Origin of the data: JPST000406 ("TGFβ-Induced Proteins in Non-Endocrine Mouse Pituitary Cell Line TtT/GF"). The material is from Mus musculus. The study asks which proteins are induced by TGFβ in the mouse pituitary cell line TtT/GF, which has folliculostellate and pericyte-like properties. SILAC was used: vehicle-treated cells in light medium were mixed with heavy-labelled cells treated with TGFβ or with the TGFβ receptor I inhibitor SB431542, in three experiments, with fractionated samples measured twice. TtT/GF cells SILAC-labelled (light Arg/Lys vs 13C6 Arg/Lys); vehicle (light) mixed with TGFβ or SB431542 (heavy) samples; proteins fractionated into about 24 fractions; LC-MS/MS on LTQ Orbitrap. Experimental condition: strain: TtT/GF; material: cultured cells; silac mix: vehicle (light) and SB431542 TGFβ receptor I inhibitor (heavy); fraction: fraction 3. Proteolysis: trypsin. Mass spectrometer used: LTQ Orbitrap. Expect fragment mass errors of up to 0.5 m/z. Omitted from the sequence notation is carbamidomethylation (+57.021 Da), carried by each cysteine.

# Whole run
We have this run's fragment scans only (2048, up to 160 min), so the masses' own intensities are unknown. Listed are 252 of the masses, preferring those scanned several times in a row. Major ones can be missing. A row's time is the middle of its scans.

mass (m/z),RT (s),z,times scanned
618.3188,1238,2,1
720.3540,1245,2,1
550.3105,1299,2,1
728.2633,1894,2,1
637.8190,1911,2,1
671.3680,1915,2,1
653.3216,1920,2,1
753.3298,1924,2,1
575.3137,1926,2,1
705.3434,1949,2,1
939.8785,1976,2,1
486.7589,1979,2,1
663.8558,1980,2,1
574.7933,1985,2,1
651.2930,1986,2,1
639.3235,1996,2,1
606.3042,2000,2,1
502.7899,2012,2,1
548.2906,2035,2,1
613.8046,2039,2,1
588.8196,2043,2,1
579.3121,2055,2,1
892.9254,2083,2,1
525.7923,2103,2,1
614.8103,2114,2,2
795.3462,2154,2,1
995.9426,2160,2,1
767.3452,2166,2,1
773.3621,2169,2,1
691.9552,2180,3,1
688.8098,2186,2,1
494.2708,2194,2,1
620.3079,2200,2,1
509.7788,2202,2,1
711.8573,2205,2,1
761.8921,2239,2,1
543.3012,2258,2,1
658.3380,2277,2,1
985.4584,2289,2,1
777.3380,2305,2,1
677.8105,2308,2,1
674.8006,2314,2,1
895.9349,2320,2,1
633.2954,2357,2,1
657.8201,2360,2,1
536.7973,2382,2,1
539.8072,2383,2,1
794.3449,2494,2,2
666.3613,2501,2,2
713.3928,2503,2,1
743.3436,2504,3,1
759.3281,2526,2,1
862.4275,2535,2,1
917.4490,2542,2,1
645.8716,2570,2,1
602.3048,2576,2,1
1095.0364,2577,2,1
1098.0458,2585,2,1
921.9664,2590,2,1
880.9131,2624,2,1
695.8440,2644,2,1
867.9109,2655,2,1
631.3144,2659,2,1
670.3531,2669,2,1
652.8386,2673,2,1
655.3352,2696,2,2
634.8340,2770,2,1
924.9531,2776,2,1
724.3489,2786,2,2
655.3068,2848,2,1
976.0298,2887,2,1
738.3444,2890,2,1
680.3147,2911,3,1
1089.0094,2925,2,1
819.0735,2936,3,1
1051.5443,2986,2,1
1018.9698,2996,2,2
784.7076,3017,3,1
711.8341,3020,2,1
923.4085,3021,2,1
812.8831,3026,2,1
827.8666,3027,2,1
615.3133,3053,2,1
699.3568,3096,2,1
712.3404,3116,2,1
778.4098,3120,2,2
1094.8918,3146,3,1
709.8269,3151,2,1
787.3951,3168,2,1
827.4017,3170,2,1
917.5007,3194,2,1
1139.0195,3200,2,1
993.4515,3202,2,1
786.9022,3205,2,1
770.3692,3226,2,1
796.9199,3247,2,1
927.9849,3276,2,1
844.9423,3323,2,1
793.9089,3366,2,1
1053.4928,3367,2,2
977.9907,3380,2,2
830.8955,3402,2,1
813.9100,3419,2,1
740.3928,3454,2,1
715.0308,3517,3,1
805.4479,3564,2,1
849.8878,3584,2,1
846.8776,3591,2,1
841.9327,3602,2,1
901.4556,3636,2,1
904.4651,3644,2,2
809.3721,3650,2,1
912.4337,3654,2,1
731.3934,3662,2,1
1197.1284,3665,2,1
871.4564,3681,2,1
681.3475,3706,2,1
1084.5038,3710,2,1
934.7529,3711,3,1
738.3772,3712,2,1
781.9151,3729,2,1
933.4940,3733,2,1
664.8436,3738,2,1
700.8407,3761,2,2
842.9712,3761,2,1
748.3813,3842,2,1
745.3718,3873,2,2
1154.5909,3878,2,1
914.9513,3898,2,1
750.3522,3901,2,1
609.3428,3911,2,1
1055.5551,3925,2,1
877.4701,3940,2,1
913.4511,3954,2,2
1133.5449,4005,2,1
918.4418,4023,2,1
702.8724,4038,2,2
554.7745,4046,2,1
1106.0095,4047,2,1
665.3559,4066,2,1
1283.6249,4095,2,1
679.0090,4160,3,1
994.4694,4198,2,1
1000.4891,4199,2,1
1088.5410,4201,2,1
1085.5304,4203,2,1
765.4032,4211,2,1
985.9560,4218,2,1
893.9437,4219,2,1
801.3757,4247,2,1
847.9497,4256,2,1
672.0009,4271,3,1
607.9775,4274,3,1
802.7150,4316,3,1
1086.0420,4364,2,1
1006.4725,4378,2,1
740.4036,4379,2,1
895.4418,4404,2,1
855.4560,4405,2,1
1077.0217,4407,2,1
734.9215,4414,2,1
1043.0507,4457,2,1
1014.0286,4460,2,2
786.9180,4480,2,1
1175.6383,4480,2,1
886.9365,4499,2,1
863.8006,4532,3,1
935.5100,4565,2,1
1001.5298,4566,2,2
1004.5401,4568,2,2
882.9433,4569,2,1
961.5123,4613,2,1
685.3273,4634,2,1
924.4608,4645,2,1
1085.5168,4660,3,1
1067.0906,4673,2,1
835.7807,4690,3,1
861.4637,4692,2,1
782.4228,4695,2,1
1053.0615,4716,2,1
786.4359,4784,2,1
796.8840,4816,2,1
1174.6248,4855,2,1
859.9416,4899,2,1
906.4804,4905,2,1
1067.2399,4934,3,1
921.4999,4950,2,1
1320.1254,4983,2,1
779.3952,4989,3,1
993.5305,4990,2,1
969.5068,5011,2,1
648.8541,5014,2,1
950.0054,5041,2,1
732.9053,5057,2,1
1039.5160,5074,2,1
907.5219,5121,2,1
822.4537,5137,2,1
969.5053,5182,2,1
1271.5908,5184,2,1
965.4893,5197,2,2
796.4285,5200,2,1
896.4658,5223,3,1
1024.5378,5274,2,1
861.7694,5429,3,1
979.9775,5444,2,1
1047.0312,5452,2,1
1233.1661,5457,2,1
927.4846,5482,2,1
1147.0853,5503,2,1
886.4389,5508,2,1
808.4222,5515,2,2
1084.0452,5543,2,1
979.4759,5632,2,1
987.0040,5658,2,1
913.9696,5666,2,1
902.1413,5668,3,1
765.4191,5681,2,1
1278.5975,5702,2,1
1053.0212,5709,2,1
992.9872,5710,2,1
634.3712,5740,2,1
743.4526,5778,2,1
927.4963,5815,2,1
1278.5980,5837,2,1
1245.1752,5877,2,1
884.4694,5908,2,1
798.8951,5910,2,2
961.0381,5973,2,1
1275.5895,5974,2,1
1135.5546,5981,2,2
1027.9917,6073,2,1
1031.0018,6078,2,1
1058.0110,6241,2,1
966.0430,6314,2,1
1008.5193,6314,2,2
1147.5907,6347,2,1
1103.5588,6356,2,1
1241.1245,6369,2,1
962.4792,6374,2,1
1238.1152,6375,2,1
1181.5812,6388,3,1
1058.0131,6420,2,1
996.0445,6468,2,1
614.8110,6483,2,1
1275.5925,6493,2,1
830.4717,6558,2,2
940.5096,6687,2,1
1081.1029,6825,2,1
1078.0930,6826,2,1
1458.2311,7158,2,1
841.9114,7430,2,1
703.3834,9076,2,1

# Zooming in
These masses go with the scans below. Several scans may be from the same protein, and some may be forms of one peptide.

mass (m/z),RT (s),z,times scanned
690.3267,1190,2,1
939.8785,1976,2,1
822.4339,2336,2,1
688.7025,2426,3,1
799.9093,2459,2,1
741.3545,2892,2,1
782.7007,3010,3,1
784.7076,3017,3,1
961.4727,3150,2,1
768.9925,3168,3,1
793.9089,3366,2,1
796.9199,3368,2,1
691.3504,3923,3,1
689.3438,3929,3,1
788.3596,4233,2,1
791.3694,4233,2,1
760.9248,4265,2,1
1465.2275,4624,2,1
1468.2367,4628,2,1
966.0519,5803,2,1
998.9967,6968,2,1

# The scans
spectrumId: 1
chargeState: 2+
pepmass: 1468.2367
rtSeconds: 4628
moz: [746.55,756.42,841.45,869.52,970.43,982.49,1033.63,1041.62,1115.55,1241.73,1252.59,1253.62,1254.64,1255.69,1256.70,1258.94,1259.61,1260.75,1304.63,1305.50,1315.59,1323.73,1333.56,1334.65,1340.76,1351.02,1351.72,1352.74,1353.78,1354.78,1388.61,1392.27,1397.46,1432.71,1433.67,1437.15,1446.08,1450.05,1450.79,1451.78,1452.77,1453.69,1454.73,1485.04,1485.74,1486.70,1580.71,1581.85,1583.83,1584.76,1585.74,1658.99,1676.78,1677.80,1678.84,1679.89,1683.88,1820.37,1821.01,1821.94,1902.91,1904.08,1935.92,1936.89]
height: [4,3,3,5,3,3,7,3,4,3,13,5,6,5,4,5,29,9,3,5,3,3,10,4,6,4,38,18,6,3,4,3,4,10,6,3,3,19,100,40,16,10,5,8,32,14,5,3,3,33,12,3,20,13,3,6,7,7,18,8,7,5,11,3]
Shortlist:
* AALAGGTTMIIDHVVPEPESSLTEAYEK(+6), 99%
Protein: Dihydropyrimidinase-related protein 3 (Dpysl3, Q62188)
Assigned peaks: 1450.79 [b15]; 1451.78 [b15 M+1]; 1351.72 [b14]; 1584.76 [y14]; 1485.74 [y13]; 1259.61 [y11]; 1676.78 [b17]; 1821.01 [y16]; 1352.74 [b14 M+1]; 1486.70 [y13 M+1]; 1252.59 [b13]; 1677.80 [b17 M+1]; 1585.74 [y14 M+1]; 1935.92 [y17]; 1333.56 [b14-H2O]; 1432.71 [y27^2 or b15-H2O]; 1260.75 [y11 M+1]; 1821.94 [y16 M+1]; 1902.91 [b19]; 1033.63 [y9]; 1683.88 [y15]; 1340.76 [y25^2]; 1253.62 [b13 M+1]; 869.52 [b10-H2O]; 1904.08 [b19 M+1]; 1115.55 [b12]; 1388.61 [y12]; 1334.65 [b14-H2O M+1]; 1323.73 [a14]; 1658.99 [b17-H2O]; 1936.89 [y17 M+1]; 756.42 [b9-H2O]; 982.49 [b11-H2O]; 841.45 [y7-H2O]

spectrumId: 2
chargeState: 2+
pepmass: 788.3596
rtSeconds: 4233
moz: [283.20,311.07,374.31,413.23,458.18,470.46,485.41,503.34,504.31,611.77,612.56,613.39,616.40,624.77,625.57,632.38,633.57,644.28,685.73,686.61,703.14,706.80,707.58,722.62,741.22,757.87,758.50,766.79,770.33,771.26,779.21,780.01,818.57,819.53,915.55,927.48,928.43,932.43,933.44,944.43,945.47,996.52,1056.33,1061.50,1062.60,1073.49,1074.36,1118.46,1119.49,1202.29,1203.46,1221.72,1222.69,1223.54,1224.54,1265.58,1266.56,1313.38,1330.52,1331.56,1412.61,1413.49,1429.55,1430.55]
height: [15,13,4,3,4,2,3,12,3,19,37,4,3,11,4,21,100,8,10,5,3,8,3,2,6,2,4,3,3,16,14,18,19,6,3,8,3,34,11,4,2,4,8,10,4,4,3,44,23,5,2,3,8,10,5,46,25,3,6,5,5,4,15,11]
Shortlist:
* YFFGENWEEQVK, 99%
Protein: Heme oxygenase 2 (Hmox2, O70252)
Assigned peaks: 633.57 [y10^2]; 1265.58 [y10]; 1118.46 [y9]; 932.43 [y7]; 1266.56 [y10 M+1]; 1119.49 [y9 M+1]; 632.38 [y5]; 818.57 [y6]; 283.20 [a2]; 1429.55 [b11]; 779.21 [precursor-H2O^2]; 311.07 [b2]; 503.34 [y4]; 933.44 [y7 M+1]; 1430.55 [b11 M+1]; 1061.50 [y8]; 927.48 [b7-NH3]; 1056.33 [b8-NH3]; 706.80 [y11^2]; 644.28 [b5]; 741.22 [b6-NH3]; 1330.52 [b10]; 819.53 [y6 M+1]; 1202.29 [b9]; 1331.56 [b10 M+1]; 758.50 [b6]; 458.18 [b3]; 944.43 [b7]; 1073.49 [b8]; 374.31 [y3]; 1062.60 [y8 M+1]; 616.40 [a5]; 1074.36 [b8 M+1]; 928.43 [b7-NH3 M+1]; 1313.38 [b10-NH3]; 915.55 [y7-NH3]; 485.41 [y4-H2O]; 504.31 [y4 M+1]; 1203.46 [b9 M+1]; 945.47 [b7 M+1]

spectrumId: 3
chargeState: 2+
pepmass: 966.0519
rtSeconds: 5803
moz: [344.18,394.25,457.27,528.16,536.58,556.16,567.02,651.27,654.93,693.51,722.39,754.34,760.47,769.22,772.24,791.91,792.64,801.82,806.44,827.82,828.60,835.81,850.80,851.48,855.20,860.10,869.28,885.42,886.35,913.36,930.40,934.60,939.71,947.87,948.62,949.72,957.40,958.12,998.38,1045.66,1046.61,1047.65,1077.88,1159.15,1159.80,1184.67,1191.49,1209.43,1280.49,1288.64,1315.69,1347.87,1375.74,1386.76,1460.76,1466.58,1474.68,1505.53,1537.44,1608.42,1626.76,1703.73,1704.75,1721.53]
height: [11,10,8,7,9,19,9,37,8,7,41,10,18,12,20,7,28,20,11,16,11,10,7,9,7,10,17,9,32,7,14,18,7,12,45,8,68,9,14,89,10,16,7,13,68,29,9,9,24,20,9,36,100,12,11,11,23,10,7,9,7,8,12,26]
Shortlist:
* IVMLVSENPLLADAAALGK(+6), 99%
Protein: Ankyrin repeat and MYND domain-containing protein 2 (Ankmy2, Q3TPE9)
Assigned peaks: 1375.74 [y14]; 1045.66 [y11]; 957.40 [precursor-H2O^2]; 1159.80 [y12]; 948.62 [y10]; 722.39 [y8]; 651.27 [y7]; 886.35 [b8]; 1280.49 [b12]; 1474.68 [y15]; 1288.64 [y13]; 772.24 [b7]; 556.16 [b5]; 869.28 [b8-NH3]; 930.40 [y10-H2O]; 1704.75 [b17-NH3]; 344.18 [b3]; 1466.58 [b14]; 1046.61 [y11 M+1]; 394.25 [y4]; 754.34 [b7-H2O]; 860.10 [y17^2]; 1191.49 [b11-H2O]; 1209.43 [b11]; 457.27 [b4]; 949.72 [y10 M+1]; 1703.73 [b17-H2O]; 850.80 [y17-H2O^2]; 528.16 [a5]

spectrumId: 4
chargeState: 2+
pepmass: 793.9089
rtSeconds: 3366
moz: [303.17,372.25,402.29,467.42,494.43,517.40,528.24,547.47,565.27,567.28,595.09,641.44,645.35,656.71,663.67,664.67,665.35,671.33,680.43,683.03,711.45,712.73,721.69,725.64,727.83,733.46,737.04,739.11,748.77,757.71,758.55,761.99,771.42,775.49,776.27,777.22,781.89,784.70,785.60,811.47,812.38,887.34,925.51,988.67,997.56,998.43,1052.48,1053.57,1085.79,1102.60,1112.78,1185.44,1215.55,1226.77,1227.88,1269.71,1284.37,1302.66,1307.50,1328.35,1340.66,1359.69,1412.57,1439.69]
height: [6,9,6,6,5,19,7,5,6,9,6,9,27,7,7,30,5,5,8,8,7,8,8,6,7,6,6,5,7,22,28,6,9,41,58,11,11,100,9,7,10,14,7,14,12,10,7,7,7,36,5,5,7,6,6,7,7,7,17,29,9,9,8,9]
Shortlist:
* NLGSINTELQDVQR, 99%
Protein: Vesicle-trafficking protein SEC22b (Sec22b, O08547)
Assigned peaks: 784.70 [precursor-H2O^2]; 1102.60 [y9]; 758.55 [y6]; 645.35 [y5]; 517.40 [y4]; 887.34 [y7]; 988.67 [y8]; 812.38 [b8-NH3]; 1359.69 [y12]; 372.25 [b4]; 680.43 [y12^2]; 1412.57 [b13]; 1215.55 [y10]; 1053.57 [b10-NH3]; 925.51 [b9-NH3]; 1052.48 [b10-H2O]; 1302.66 [y11]; 811.47 [b8-H2O]; 402.29 [y3]; 737.04 [y13^2]; 467.42 [b5-H2O]; 303.17 [y2]; 1185.44 [b11]

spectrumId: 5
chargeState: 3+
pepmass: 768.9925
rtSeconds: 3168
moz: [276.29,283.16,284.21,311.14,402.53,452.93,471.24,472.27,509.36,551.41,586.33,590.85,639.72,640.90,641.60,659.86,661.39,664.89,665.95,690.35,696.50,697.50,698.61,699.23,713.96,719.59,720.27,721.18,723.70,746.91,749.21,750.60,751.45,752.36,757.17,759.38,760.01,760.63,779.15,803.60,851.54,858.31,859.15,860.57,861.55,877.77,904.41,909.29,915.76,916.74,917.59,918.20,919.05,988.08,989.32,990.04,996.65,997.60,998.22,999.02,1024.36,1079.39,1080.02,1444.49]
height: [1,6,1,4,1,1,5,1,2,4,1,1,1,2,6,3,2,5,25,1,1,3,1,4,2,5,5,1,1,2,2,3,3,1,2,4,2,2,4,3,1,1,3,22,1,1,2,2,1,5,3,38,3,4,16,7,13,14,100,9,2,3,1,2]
Shortlist:
* FYCDYCDTYLTHDSPSVR(+6), 99%
Protein: U1 small nuclear ribonucleoprotein C (Snrpc, Q62241)
Assigned peaks: 998.22 [y16^2]; 918.20 [y15^2]; 665.95 [y16^3]; 860.57 [y14^2]; 989.32 [y16-H2O^2 or y16-NH3^2]; 283.16 [a2]; 641.60 [y11^2]; 720.27 [y17^3]; 471.24 [b3]; 779.15 [y13^2]; 311.14 [b2]; 699.23 [y12^2]; 551.41 [y5]; 1079.39 [y17^2]; 803.60 [y7]; 749.21 [b5]; 909.29 [b6]; 904.41 [y8]; 472.27 [b3 M+1]

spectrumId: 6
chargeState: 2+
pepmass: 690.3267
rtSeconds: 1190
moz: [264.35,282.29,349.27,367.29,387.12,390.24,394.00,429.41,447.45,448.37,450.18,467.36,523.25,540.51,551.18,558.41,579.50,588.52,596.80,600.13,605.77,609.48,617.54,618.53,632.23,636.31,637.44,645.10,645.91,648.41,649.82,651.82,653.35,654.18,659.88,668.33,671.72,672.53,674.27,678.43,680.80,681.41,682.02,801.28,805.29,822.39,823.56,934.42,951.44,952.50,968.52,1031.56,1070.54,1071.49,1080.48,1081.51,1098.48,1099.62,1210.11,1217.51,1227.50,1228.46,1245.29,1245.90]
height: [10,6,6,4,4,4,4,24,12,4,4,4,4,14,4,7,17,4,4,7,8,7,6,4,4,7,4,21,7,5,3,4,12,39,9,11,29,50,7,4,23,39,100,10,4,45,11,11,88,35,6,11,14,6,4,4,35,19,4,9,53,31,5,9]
Shortlist:
* R(+6)GETENEEFEK(+6), 99%
Protein: Caldesmon 1 (Cald1, E9QA15)
Assigned peaks: 951.44 [b8]; 1227.50 [b10]; 822.39 [b7]; 681.41 [precursor-H2O^2]; 952.50 [b8 M+1]; 1098.48 [b9]; 1228.46 [b10 M+1]; 429.41 [y3]; 1099.62 [b9 M+1]; 1070.54 [a9]; 1031.56 [y8]; 823.56 [b7 M+1]; 934.42 [b8-NH3]; 801.28 [y6]; 1217.51 [y10]; 558.41 [y4]; 609.48 [y10^2]; 282.29 [y2]; 349.27 [b3]; 1080.48 [b9-H2O]; 805.29 [b7-NH3]; 450.18 [b4]

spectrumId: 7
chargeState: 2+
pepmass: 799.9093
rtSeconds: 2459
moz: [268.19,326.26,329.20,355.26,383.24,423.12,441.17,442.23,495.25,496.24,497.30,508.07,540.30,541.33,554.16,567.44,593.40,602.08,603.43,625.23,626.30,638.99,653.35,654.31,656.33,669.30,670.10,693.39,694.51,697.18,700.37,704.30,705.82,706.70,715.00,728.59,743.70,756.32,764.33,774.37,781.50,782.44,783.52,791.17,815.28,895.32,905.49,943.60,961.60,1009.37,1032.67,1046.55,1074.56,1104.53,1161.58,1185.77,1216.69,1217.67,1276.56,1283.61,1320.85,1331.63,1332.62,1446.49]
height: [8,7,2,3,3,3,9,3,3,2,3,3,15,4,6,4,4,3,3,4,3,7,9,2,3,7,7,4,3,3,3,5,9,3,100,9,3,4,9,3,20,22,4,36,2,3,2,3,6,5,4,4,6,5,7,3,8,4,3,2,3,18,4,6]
Shortlist:
* GLPEQLQEHAIDDK(+6), 99%
Protein: Scaffold attachment factor B1 (Safb, D3YXK2)
Assigned peaks: 715.00 [y12^2]; 791.17 [precursor-H2O^2]; 1331.63 [y11 or b12]; 705.82 [y12-H2O^2]; 1216.69 [b11]; 961.60 [y8]; 1074.56 [y9]; 704.30 [y6]; 567.44 [y5]; 1217.67 [b11 M+1]; 383.24 [y3]; 895.32 [b8]; 497.30 [a5]; 496.24 [y4]

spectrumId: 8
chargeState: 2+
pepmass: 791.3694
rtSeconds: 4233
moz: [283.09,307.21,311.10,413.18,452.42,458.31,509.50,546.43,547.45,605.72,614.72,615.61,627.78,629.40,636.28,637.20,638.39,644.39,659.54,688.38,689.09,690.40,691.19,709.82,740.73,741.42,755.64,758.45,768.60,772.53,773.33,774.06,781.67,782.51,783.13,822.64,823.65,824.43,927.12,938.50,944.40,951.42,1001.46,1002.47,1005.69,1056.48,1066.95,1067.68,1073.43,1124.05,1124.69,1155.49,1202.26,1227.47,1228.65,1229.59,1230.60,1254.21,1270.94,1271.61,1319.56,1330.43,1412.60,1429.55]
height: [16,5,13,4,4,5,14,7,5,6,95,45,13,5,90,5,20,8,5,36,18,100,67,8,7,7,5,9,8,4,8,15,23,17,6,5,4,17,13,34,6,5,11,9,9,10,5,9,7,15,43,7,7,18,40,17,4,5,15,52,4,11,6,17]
Against scan 2, this peptide measures about 6.02 Da heavier. Shared peaks include scan 2's b2, b3, b5, b6, b7, b8, b10 and b11. Shifted by that mass: scan 2's y4 to 509.50, y5 to 638.39, y6 to 824.43, y7 to 938.50, y8 to 1067.68.
Shortlist:
* YFFGENWEEQVK(+6), 99%
Protein: Heme oxygenase 2 (Hmox2, O70252)
Assigned peaks: 636.28 [y10^2]; 1271.61 [y10]; 1124.69 [y9]; 938.50 [y7]; 638.39 [y5]; 824.43 [y6]; 1429.55 [b11]; 283.09 [a2]; 509.50 [y4]; 311.10 [b2]; 1330.43 [b10]; 1056.48 [b8-NH3]; 1067.68 [y8]; 758.45 [b6]; 644.39 [b5]; 709.82 [y11^2]; 741.42 [b6-NH3]; 1073.43 [b8]; 944.40 [b7]; 1412.60 [b11-NH3]; 458.31 [b3]

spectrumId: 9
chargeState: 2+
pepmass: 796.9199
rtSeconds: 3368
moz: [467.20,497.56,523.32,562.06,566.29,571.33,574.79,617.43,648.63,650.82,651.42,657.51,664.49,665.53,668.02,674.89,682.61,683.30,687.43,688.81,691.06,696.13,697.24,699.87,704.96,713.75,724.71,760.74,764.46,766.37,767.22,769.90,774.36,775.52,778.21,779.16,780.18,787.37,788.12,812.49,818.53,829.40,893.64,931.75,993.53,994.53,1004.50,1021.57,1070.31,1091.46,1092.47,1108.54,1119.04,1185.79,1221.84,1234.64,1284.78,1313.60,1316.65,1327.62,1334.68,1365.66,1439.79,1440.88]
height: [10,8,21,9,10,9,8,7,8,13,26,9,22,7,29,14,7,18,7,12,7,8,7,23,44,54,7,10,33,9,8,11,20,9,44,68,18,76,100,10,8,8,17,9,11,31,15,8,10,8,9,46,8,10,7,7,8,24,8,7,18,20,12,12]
Against scan 4, this peptide measures about 6.02 Da heavier. Shifted by that mass: that scan's y4 to 523.32, y5 to 651.42, y6 to 764.46, y7 to 893.64, y8 to 994.53.
Shortlist:
* NLGSINTELQDVQR(+6), 99%
Protein: Vesicle-trafficking protein SEC22b (Sec22b, O08547)
Assigned peaks: 788.12 [precursor-H2O^2]; 1108.54 [y9]; 764.46 [y6]; 994.53 [y8]; 651.42 [y5]; 523.32 [y4]; 1365.66 [y12]; 683.30 [b7-NH3 or y12^2]; 893.64 [y7]; 467.20 [b5-H2O]; 812.49 [b8-NH3]; 571.33 [a6]; 829.40 [b8]; 1091.46 [y9-NH3]; 1284.78 [b12]; 1221.84 [y10]

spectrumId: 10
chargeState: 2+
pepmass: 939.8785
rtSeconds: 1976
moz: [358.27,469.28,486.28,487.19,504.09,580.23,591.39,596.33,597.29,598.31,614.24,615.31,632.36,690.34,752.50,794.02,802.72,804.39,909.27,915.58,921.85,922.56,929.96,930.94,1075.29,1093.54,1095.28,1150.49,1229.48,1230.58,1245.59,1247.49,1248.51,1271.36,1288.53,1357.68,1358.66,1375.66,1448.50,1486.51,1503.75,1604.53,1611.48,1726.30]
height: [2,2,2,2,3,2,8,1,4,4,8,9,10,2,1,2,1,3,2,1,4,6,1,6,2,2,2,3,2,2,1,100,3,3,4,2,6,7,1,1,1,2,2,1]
Shortlist:
* CNTQQPGCENVCYDK(+6), 99%
Protein: Gap junction alpha-1 protein (Gja1, P23242)
Assigned peaks: 1247.49 [y10]; 632.36 [b5]; 615.31 [b5-NH3]; 614.24 [b5-H2O]; 591.39 [y4]; 1375.66 [y11]; 1358.66 [y11-NH3]; 930.94 [precursor-H2O^2]; 1288.53 [b11]; 804.39 [y6]; 504.09 [b4]; 1271.36 [b11-NH3]; 1150.49 [y9]; 1248.51 [y10 M+1]; 487.19 [b4-NH3]; 1357.68 [y11-H2O]; 1604.53 [y13]; 690.34 [y5]

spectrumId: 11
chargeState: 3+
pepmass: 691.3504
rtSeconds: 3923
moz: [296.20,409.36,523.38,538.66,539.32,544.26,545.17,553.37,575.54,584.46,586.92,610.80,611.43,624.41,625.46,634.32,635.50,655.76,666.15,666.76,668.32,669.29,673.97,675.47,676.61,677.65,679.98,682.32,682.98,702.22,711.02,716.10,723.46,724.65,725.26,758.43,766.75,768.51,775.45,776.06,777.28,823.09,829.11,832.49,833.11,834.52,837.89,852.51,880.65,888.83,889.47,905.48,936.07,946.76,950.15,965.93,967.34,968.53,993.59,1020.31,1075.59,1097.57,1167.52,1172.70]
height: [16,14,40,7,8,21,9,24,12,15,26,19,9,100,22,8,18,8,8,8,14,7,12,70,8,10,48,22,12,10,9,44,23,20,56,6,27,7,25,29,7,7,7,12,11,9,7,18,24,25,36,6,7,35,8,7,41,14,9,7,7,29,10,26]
Shortlist:
* SNPVHEIQSLDEVTNLDR(+6), 99%
Protein: Endoplasmic reticulum resident protein 44 (Erp44, Q9D1Q6)
Assigned peaks: 624.41 [y5]; 675.47 [b12^2]; 725.26 [b13^2]; 716.10 [b13-H2O^2]; 967.34 [y8]; 523.38 [y4]; 946.76 [b17^2]; 775.45 [b14^2]; 553.37 [b10^2]; 723.46 [y6]; 625.46 [y5 M+1]; 610.80 [b11^2]; 852.51 [y7]; 296.20 [y2]; 584.46 [y10^2]; 968.53 [y8 M+1]; 409.36 [y3]; 575.54 [y10-H2O^2]; 832.49 [b15^2]; 1167.52 [y10]; 834.52 [y7-H2O]; 936.07 [y16^2]; 837.89 [y14^2]; 829.11 [y14-H2O^2]; 905.48 [b8]

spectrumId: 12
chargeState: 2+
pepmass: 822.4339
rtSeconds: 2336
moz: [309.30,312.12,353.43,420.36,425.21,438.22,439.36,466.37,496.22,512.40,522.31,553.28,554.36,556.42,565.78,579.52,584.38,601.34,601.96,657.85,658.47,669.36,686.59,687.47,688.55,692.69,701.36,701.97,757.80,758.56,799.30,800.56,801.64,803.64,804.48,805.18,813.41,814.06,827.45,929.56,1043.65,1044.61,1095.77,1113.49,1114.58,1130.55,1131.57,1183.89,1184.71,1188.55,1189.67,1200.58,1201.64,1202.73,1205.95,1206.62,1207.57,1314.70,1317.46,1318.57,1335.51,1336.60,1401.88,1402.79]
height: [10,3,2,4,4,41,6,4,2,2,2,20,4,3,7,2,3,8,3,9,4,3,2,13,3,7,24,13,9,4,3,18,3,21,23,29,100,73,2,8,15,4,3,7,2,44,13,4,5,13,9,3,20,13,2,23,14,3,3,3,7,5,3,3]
Shortlist:
* ELSLASNELK(+6)DEGAR(+6), 99%
Protein: Ribonuclease inhibitor (Rnh1, Q91VI7)
Assigned peaks: 813.41 [precursor-H2O^2]; 1130.55 [y10]; 438.22 [y4]; 701.36 [y13^2]; 1206.62 [b11]; 1201.64 [y11]; 553.28 [y5]; 800.56 [y7]; 1043.65 [y9]; 1207.57 [b11 M+1]; 687.47 [y6]; 1131.57 [y10 M+1]; 1202.73 [y11 M+1]; 1188.55 [b11-H2O]; 309.30 [y3]; 657.85 [y12^2]; 757.80 [y14^2]; 601.34 [b6]; 1113.49 [y10-NH3]; 565.78 [y10^2]; 439.36 [y4 M+1]; 1184.71 [y11-NH3]; 1044.61 [y9 M+1]; 425.21 [b4-H2O]; 554.36 [y5 M+1]; 1314.70 [y12]; 312.12 [b3-H2O]; 669.36 [y6-H2O]; 1401.88 [y13]; 801.64 [y7 M+1]; 1402.79 [y13 M+1]; 688.55 [y6 M+1]; 827.45 [b8-NH3]; 522.31 [y9^2]; 1114.58 [y10-NH3 M+1]; 496.22 [b5-H2O]

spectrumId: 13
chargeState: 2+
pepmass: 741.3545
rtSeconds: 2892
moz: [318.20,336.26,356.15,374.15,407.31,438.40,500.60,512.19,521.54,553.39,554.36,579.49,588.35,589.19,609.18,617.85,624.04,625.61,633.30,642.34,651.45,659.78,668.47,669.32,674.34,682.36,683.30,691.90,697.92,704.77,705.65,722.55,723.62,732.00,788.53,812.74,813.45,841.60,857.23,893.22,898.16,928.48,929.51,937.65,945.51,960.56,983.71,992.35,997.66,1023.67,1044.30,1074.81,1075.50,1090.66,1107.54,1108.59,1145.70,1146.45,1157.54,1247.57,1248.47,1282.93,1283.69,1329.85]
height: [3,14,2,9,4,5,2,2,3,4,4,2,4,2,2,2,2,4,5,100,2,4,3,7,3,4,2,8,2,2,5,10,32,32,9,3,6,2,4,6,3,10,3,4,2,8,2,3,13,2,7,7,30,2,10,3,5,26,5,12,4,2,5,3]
Shortlist:
* VVHAFDMEDLGDK(+6), 99%
Protein: CDGSH iron-sulfur domain-containing protein 1 (Cisd1, Q91WS0)
Assigned peaks: 642.34 [y11^2]; 732.00 [precursor-H2O^2]; 1075.50 [y9]; 1146.45 [y10]; 336.26 [b3]; 928.48 [y8]; 691.90 [y12^2]; 669.32 [b6]; 813.45 [y7]; 438.40 [y4]; 1157.54 [b10]; 1283.69 [y11]; 554.36 [b5]; 553.39 [y5]; 407.31 [b4]; 682.36 [y6]; 318.20 [b3-H2O]; 683.30 [y6 M+1]; 651.45 [b6-H2O]

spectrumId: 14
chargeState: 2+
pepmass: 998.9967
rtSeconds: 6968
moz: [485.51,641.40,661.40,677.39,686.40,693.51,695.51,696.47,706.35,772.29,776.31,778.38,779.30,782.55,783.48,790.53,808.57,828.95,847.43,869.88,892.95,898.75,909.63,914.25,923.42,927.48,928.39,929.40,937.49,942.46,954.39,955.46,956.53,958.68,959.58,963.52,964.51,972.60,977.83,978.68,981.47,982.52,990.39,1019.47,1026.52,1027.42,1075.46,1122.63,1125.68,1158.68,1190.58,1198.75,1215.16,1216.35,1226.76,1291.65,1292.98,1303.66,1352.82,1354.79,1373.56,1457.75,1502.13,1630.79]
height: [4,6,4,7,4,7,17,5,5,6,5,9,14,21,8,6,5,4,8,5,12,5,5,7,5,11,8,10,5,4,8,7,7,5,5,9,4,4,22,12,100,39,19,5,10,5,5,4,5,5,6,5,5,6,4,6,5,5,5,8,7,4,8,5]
Shortlist:
* GGMQAGFGGQSR(+6)GSR(+6)PSDAR(+6), 20%
* ATENDIYNFFSPLNPVR, 15%
* other, 65%
More than one peptide fits the precursor and some of the fragments.
Protein: Scaffold attachment factor B1 (Safb, D3YXK2), if the peptide is right
Assigned peaks, taking the likeliest candidate: 782.55 [y7-H2O]; 695.51 [y6-H2O]; 783.48 [y7-H2O M+1]; 1291.65 [y12]; 1630.79 [b17]; 1019.47 [y9]; 706.35 [b8]; 1122.63 [b12-H2O]

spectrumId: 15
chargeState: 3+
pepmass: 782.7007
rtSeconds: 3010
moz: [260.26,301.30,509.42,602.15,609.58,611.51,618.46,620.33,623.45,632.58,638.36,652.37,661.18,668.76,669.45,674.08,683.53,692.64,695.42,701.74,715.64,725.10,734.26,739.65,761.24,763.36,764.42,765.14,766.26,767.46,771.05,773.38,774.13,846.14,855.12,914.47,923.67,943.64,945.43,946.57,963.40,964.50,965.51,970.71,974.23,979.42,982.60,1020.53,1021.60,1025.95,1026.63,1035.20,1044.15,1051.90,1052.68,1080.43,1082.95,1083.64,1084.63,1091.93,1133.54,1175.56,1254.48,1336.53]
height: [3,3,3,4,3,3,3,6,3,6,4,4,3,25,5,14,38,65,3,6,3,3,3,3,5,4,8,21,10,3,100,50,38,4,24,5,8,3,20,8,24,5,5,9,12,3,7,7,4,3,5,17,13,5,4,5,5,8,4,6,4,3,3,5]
Shortlist:
* ENGVTHPIDYHTTDYVDEIK, 99%
Protein: Synaptic vesicle membrane protein VAT-1 homolog (Vat1, Q62465)
Assigned peaks: 692.64 [y11^2]; 963.40 [b9]; 855.12 [y14^2]; 945.43 [b9-H2O]; 1035.20 [b18-H2O^2]; 674.08 [b12-H2O^2]; 1044.15 [b18^2]; 974.23 [y16^2]; 970.71 [b17-H2O^2]; 923.67 [y15^2]; 1083.64 [y9]; 946.57 [b9-H2O M+1]; 982.60 [y8]; 632.58 [b11^2]; 620.33 [b6-H2O]; 638.36 [b6]; 1084.63 [y9 M+1]; 301.30 [b3]; 979.42 [b17^2]; 260.26 [y2]

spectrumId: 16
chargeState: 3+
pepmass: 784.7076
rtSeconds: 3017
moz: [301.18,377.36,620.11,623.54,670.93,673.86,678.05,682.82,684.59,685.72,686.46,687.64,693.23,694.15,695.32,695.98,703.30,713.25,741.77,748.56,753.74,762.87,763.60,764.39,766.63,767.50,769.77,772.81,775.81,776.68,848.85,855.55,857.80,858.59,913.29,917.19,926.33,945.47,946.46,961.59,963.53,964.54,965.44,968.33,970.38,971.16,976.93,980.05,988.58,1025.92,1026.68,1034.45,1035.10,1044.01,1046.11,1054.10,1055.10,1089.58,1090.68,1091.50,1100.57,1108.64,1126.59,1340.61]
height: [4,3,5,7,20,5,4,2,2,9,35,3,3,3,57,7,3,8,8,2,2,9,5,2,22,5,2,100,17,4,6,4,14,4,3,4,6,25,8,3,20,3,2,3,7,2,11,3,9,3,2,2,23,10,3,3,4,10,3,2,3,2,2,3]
Against scan 15, this peptide measures about 6.02 Da heavier. The peaks in common include scan 15's b3, b9 and b18^2. Shifted by that mass, divided by the ion's charge: that scan's y8 to 988.58, y9 to 1089.58, y11^2 to 695.32, y14^2 to 857.80, y16^2 to 976.93.
Shortlist:
* ENGVTHPIDYHTTDYVDEIK(+6), 99%
Protein: Synaptic vesicle membrane protein VAT-1 homolog (Vat1, Q62465)
Assigned peaks: 695.32 [y11^2]; 686.46 [y11-H2O^2]; 945.47 [b9-H2O]; 1035.10 [b18-H2O^2]; 963.53 [b9]; 857.80 [y14^2]; 976.93 [y16^2]; 1089.58 [y9]; 1044.01 [b18^2]; 988.58 [y8]; 301.18 [b3]; 1055.10 [y18^2]; 1100.57 [b19^2]; 1090.68 [y9 M+1]; 964.54 [b9 M+1]; 377.36 [y3-H2O]; 1126.59 [b10]; 682.82 [b12^2]

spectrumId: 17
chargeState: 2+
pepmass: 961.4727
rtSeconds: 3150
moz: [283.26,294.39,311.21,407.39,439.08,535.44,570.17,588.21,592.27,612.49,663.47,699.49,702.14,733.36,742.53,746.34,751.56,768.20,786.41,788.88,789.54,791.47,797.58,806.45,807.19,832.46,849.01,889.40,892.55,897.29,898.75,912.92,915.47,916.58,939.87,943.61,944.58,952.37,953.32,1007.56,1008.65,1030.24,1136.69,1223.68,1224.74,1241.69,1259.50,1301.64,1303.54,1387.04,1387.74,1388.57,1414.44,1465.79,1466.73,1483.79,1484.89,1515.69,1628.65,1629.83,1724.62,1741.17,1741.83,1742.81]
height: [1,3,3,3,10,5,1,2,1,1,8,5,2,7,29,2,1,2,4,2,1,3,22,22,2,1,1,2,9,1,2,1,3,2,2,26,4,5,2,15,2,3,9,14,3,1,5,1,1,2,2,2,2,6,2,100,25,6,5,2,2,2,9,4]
Shortlist:
* FYQPYSEDTQQQIIR(+6), 99%
Protein: AP-3 complex subunit sigma-1 (Ap3s1, Q9DCR2)
Assigned peaks: 1483.79 [y12]; 742.53 [y12^2]; 1484.89 [y12 M+1]; 797.58 [y13-H2O^2]; 806.45 [y13^2]; 1007.56 [y8]; 1223.68 [y10]; 439.08 [b3]; 1741.83 [b14]; 1136.69 [y9]; 892.55 [y7]; 663.47 [y5]; 733.36 [y12-H2O^2]; 1465.79 [y12-H2O]; 1515.69 [b12]; 535.44 [y4]; 1259.50 [b10]; 699.49 [b5]; 1628.65 [b13]; 786.41 [b6]; 1742.81 [b14 M+1]; 791.47 [y6]; 294.39 [y2]; 915.47 [b7]; 407.39 [y3]; 311.21 [b2]; 1224.74 [y10 M+1]; 1629.83 [b13 M+1]; 1387.74 [b11]; 1008.65 [y8 M+1]; 916.58 [b7 M+1]; 1388.57 [b11 M+1]

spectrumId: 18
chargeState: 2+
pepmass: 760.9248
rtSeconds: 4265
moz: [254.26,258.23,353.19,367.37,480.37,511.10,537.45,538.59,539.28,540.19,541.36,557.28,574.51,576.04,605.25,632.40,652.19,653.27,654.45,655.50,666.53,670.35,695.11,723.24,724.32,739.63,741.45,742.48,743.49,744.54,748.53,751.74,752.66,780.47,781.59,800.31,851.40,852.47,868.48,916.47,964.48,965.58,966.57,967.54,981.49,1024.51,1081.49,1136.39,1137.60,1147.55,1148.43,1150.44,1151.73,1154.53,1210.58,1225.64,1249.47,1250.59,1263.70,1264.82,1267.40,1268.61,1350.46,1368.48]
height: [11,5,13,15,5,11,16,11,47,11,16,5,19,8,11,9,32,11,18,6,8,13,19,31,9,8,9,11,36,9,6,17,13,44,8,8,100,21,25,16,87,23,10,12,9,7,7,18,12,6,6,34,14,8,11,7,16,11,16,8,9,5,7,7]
Shortlist:
* EQLWLANEGLITK(+6), 99%
Protein: Ras GTPase-activating-like protein IQGAP1 (Iqgap1, Q9JKF1)
Assigned peaks: 851.40 [y8]; 964.48 [y9]; 539.28 [b4-H2O]; 780.47 [y7]; 1150.44 [y10]; 652.19 [b5-H2O]; 723.24 [b6-H2O]; 965.58 [y9 M+1]; 852.47 [y8 M+1]; 751.74 [precursor-H2O^2]; 537.45 [y5]; 1263.70 [y11]; 367.37 [y3]; 353.19 [b3-H2O]; 670.35 [b5]; 967.54 [b8-NH3]; 254.26 [y2]; 741.45 [b6]; 632.40 [y11^2]; 576.04 [y10^2]; 781.59 [y7 M+1]; 666.53 [y6]; 1264.82 [y11 M+1]; 1154.53 [b10]; 1024.51 [b9-NH3]; 1368.48 [b12]; 480.37 [y4]; 258.23 [b2]; 557.28 [b4]

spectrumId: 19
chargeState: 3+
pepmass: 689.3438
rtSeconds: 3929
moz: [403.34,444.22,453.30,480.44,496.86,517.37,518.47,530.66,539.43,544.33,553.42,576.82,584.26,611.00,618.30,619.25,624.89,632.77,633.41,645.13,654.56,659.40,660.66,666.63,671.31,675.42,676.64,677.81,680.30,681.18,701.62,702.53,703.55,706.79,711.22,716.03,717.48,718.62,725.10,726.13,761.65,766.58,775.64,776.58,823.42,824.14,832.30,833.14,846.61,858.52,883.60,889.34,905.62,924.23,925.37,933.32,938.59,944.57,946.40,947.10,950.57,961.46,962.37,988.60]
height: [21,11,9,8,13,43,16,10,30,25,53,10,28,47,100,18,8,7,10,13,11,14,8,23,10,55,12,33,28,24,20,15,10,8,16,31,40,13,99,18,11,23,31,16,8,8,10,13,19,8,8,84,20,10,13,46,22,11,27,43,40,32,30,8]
Against scan 11, this peptide measures about 6.02 Da lighter. Recurring here: scan 11's b8, b10^2, b11^2, b12^2, b13^2, b14^2 and b17^2. Shifted by that mass: scan 11's y3 to 403.34, y4 to 517.37, y5 to 618.30, y6 to 717.48, y7 to 846.61.
Shortlist:
* SNPVHEIQSLDEVTNLDR, 99%
Protein: Endoplasmic reticulum resident protein 44 (Erp44, Q9D1Q6)
Assigned peaks: 618.30 [y5]; 725.10 [b13^2]; 889.34 [b16^2]; 675.42 [b12^2]; 553.42 [b10^2]; 611.00 [b11^2]; 933.32 [y16^2]; 517.37 [y4]; 717.48 [y6]; 961.46 [y8]; 775.64 [b14^2]; 946.40 [b17^2]; 766.58 [y13^2 or b14-H2O^2]; 403.34 [y3]; 905.62 [b8]; 846.61 [y7]; 619.25 [y5 M+1]; 518.47 [y4 M+1]; 496.86 [b9^2]; 718.62 [y6 M+1]; 453.30 [b8^2]

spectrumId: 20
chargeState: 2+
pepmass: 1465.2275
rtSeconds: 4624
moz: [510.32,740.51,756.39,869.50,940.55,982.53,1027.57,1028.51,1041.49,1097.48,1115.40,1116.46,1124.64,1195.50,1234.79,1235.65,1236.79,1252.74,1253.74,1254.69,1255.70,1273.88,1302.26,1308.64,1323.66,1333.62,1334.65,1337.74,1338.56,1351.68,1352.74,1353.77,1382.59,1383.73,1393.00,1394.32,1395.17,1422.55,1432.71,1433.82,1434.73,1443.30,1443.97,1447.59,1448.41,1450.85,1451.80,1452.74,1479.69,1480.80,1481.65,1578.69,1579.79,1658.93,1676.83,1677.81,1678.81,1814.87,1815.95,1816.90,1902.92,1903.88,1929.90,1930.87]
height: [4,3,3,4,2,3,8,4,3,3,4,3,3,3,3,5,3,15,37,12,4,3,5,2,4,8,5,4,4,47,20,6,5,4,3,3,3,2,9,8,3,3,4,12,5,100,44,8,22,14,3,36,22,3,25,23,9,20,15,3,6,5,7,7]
Against scan 1, this peptide measures about 6.02 Da lighter. Shared peaks include that scan's b13, b14, b15, b17 and b19. Shifted by that mass: that scan's y9 to 1027.57, y11 to 1253.74, y12 to 1382.59, y13 to 1479.69, y14 to 1578.69.
Shortlist:
* AALAGGTTMIIDHVVPEPESSLTEAYEK, 99%
Protein: Dihydropyrimidinase-related protein 3 (Dpysl3, Q62188)
Assigned peaks: 1450.85 [b15]; 1351.68 [b14]; 1451.80 [b15 M+1]; 1253.74 [y11]; 1578.69 [y14]; 1676.83 [b17]; 1677.81 [y15]; 1579.79 [y14 M+1]; 1479.69 [y13]; 1814.87 [y16]; 1352.74 [b14 M+1]; 1252.74 [b13]; 1815.95 [y16 M+1]; 1480.80 [y13 M+1]; 1254.69 [y11 M+1]; 1432.71 [b15-H2O]; 1678.81 [y15 M+1]; 1027.57 [y9]; 1333.62 [b14-H2O]; 1433.82 [b15-H2O M+1]; 1929.90 [y17]; 1930.87 [y17 M+1]; 1902.92 [b19]; 1334.65 [b14-H2O M+1]; 1302.26 [y24^2]; 1903.88 [b19 M+1]; 1382.59 [y12]; 510.32 [y4]; 1323.66 [a14]; 1337.74 [y25^2]; 1028.51 [y9 M+1]; 1383.73 [y12 M+1]; 869.50 [b10-H2O]; 1394.32 [y26^2]; 756.39 [b9-H2O]; 1658.93 [b17-H2O]; 982.53 [b11-H2O]; 1097.48 [b12-H2O]; 940.55 [y8]

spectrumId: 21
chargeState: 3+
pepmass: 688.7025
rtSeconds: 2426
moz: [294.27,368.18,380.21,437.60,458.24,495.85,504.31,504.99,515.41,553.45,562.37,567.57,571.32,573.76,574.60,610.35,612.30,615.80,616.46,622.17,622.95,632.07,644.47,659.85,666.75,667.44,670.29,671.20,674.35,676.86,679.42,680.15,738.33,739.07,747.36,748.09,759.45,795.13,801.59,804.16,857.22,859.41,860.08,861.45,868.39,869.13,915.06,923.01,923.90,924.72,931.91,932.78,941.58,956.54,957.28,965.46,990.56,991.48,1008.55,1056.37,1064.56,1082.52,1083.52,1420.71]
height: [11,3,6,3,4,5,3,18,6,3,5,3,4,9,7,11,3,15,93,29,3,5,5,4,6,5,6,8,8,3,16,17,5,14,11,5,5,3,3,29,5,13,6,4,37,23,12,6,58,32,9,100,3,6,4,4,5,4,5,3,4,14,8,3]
Shortlist:
* SIQEIQELDK(+6)DDESLR(+6)K(+6), 99%
Protein: Rho GDP-dissociation inhibitor 1 (Arhgdia, Q99PT1)
Assigned peaks: 932.78 [y15^2]; 923.90 [y15-H2O^2 or y15-NH3^2]; 868.39 [y14^2]; 804.16 [y13^2]; 622.17 [y15^3]; 504.99 [y8^2]; 859.41 [y14-H2O^2]; 747.36 [y12^2]; 515.41 [y4]; 956.54 [b16^2]; 380.21 [y6^2]; 562.37 [y9^2]; 990.56 [y8-H2O]; 759.45 [y6]; 1008.55 [y8]; 991.48 [y8-H2O M+1]; 571.32 [b5]; 458.24 [b4]; 1056.37 [b9]; 941.58 [b8]; 1420.71 [b12]

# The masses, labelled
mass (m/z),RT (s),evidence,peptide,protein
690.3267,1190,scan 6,R(+6)GETENEEFEK(+6),Cald1
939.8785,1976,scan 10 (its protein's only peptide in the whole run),CNTQQPGCENVCYDK(+6),Gja1 (rests on one peptide)
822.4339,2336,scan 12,ELSLASNELK(+6)DEGAR(+6),Rnh1
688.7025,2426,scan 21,SIQEIQELDK(+6)DDESLR(+6)K(+6),Arhgdia
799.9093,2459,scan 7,GLPEQLQEHAIDDK(+6),Safb
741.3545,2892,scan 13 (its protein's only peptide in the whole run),VVHAFDMEDLGDK(+6),Cisd1 (rests on one peptide)
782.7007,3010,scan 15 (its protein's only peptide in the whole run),ENGVTHPIDYHTTDYVDEIK,Vat1 (rests on one peptide)
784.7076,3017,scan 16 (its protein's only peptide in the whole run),ENGVTHPIDYHTTDYVDEIK(+6),Vat1 (rests on one peptide)
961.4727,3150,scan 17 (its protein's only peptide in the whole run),FYQPYSEDTQQQIIR(+6),Ap3s1 (rests on one peptide)
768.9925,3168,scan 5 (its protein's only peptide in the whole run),FYCDYCDTYLTHDSPSVR(+6),Snrpc (rests on one peptide)
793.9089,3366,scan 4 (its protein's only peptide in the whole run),NLGSINTELQDVQR,Sec22b (rests on one peptide)
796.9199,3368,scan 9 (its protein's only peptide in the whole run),NLGSINTELQDVQR(+6),Sec22b (rests on one peptide)
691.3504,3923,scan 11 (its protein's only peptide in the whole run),SNPVHEIQSLDEVTNLDR(+6),Erp44 (rests on one peptide)
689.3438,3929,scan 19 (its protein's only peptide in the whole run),SNPVHEIQSLDEVTNLDR,Erp44 (rests on one peptide)
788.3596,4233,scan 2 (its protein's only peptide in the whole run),YFFGENWEEQVK,Hmox2 (rests on one peptide)
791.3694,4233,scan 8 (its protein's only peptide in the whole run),YFFGENWEEQVK(+6),Hmox2 (rests on one peptide)
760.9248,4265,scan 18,EQLWLANEGLITK(+6),Iqgap1
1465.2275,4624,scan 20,AALAGGTTMIIDHVVPEPESSLTEAYEK,Dpysl3
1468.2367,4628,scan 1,AALAGGTTMIIDHVVPEPESSLTEAYEK(+6),Dpysl3
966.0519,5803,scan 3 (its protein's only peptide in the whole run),IVMLVSENPLLADAAALGK(+6),Ankmy2 (rests on one peptide)
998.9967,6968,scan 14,GGMQAGFGGQSR(+6)GSR(+6)PSDAR(+6) (only a guess),"Safb, if the peptide is right"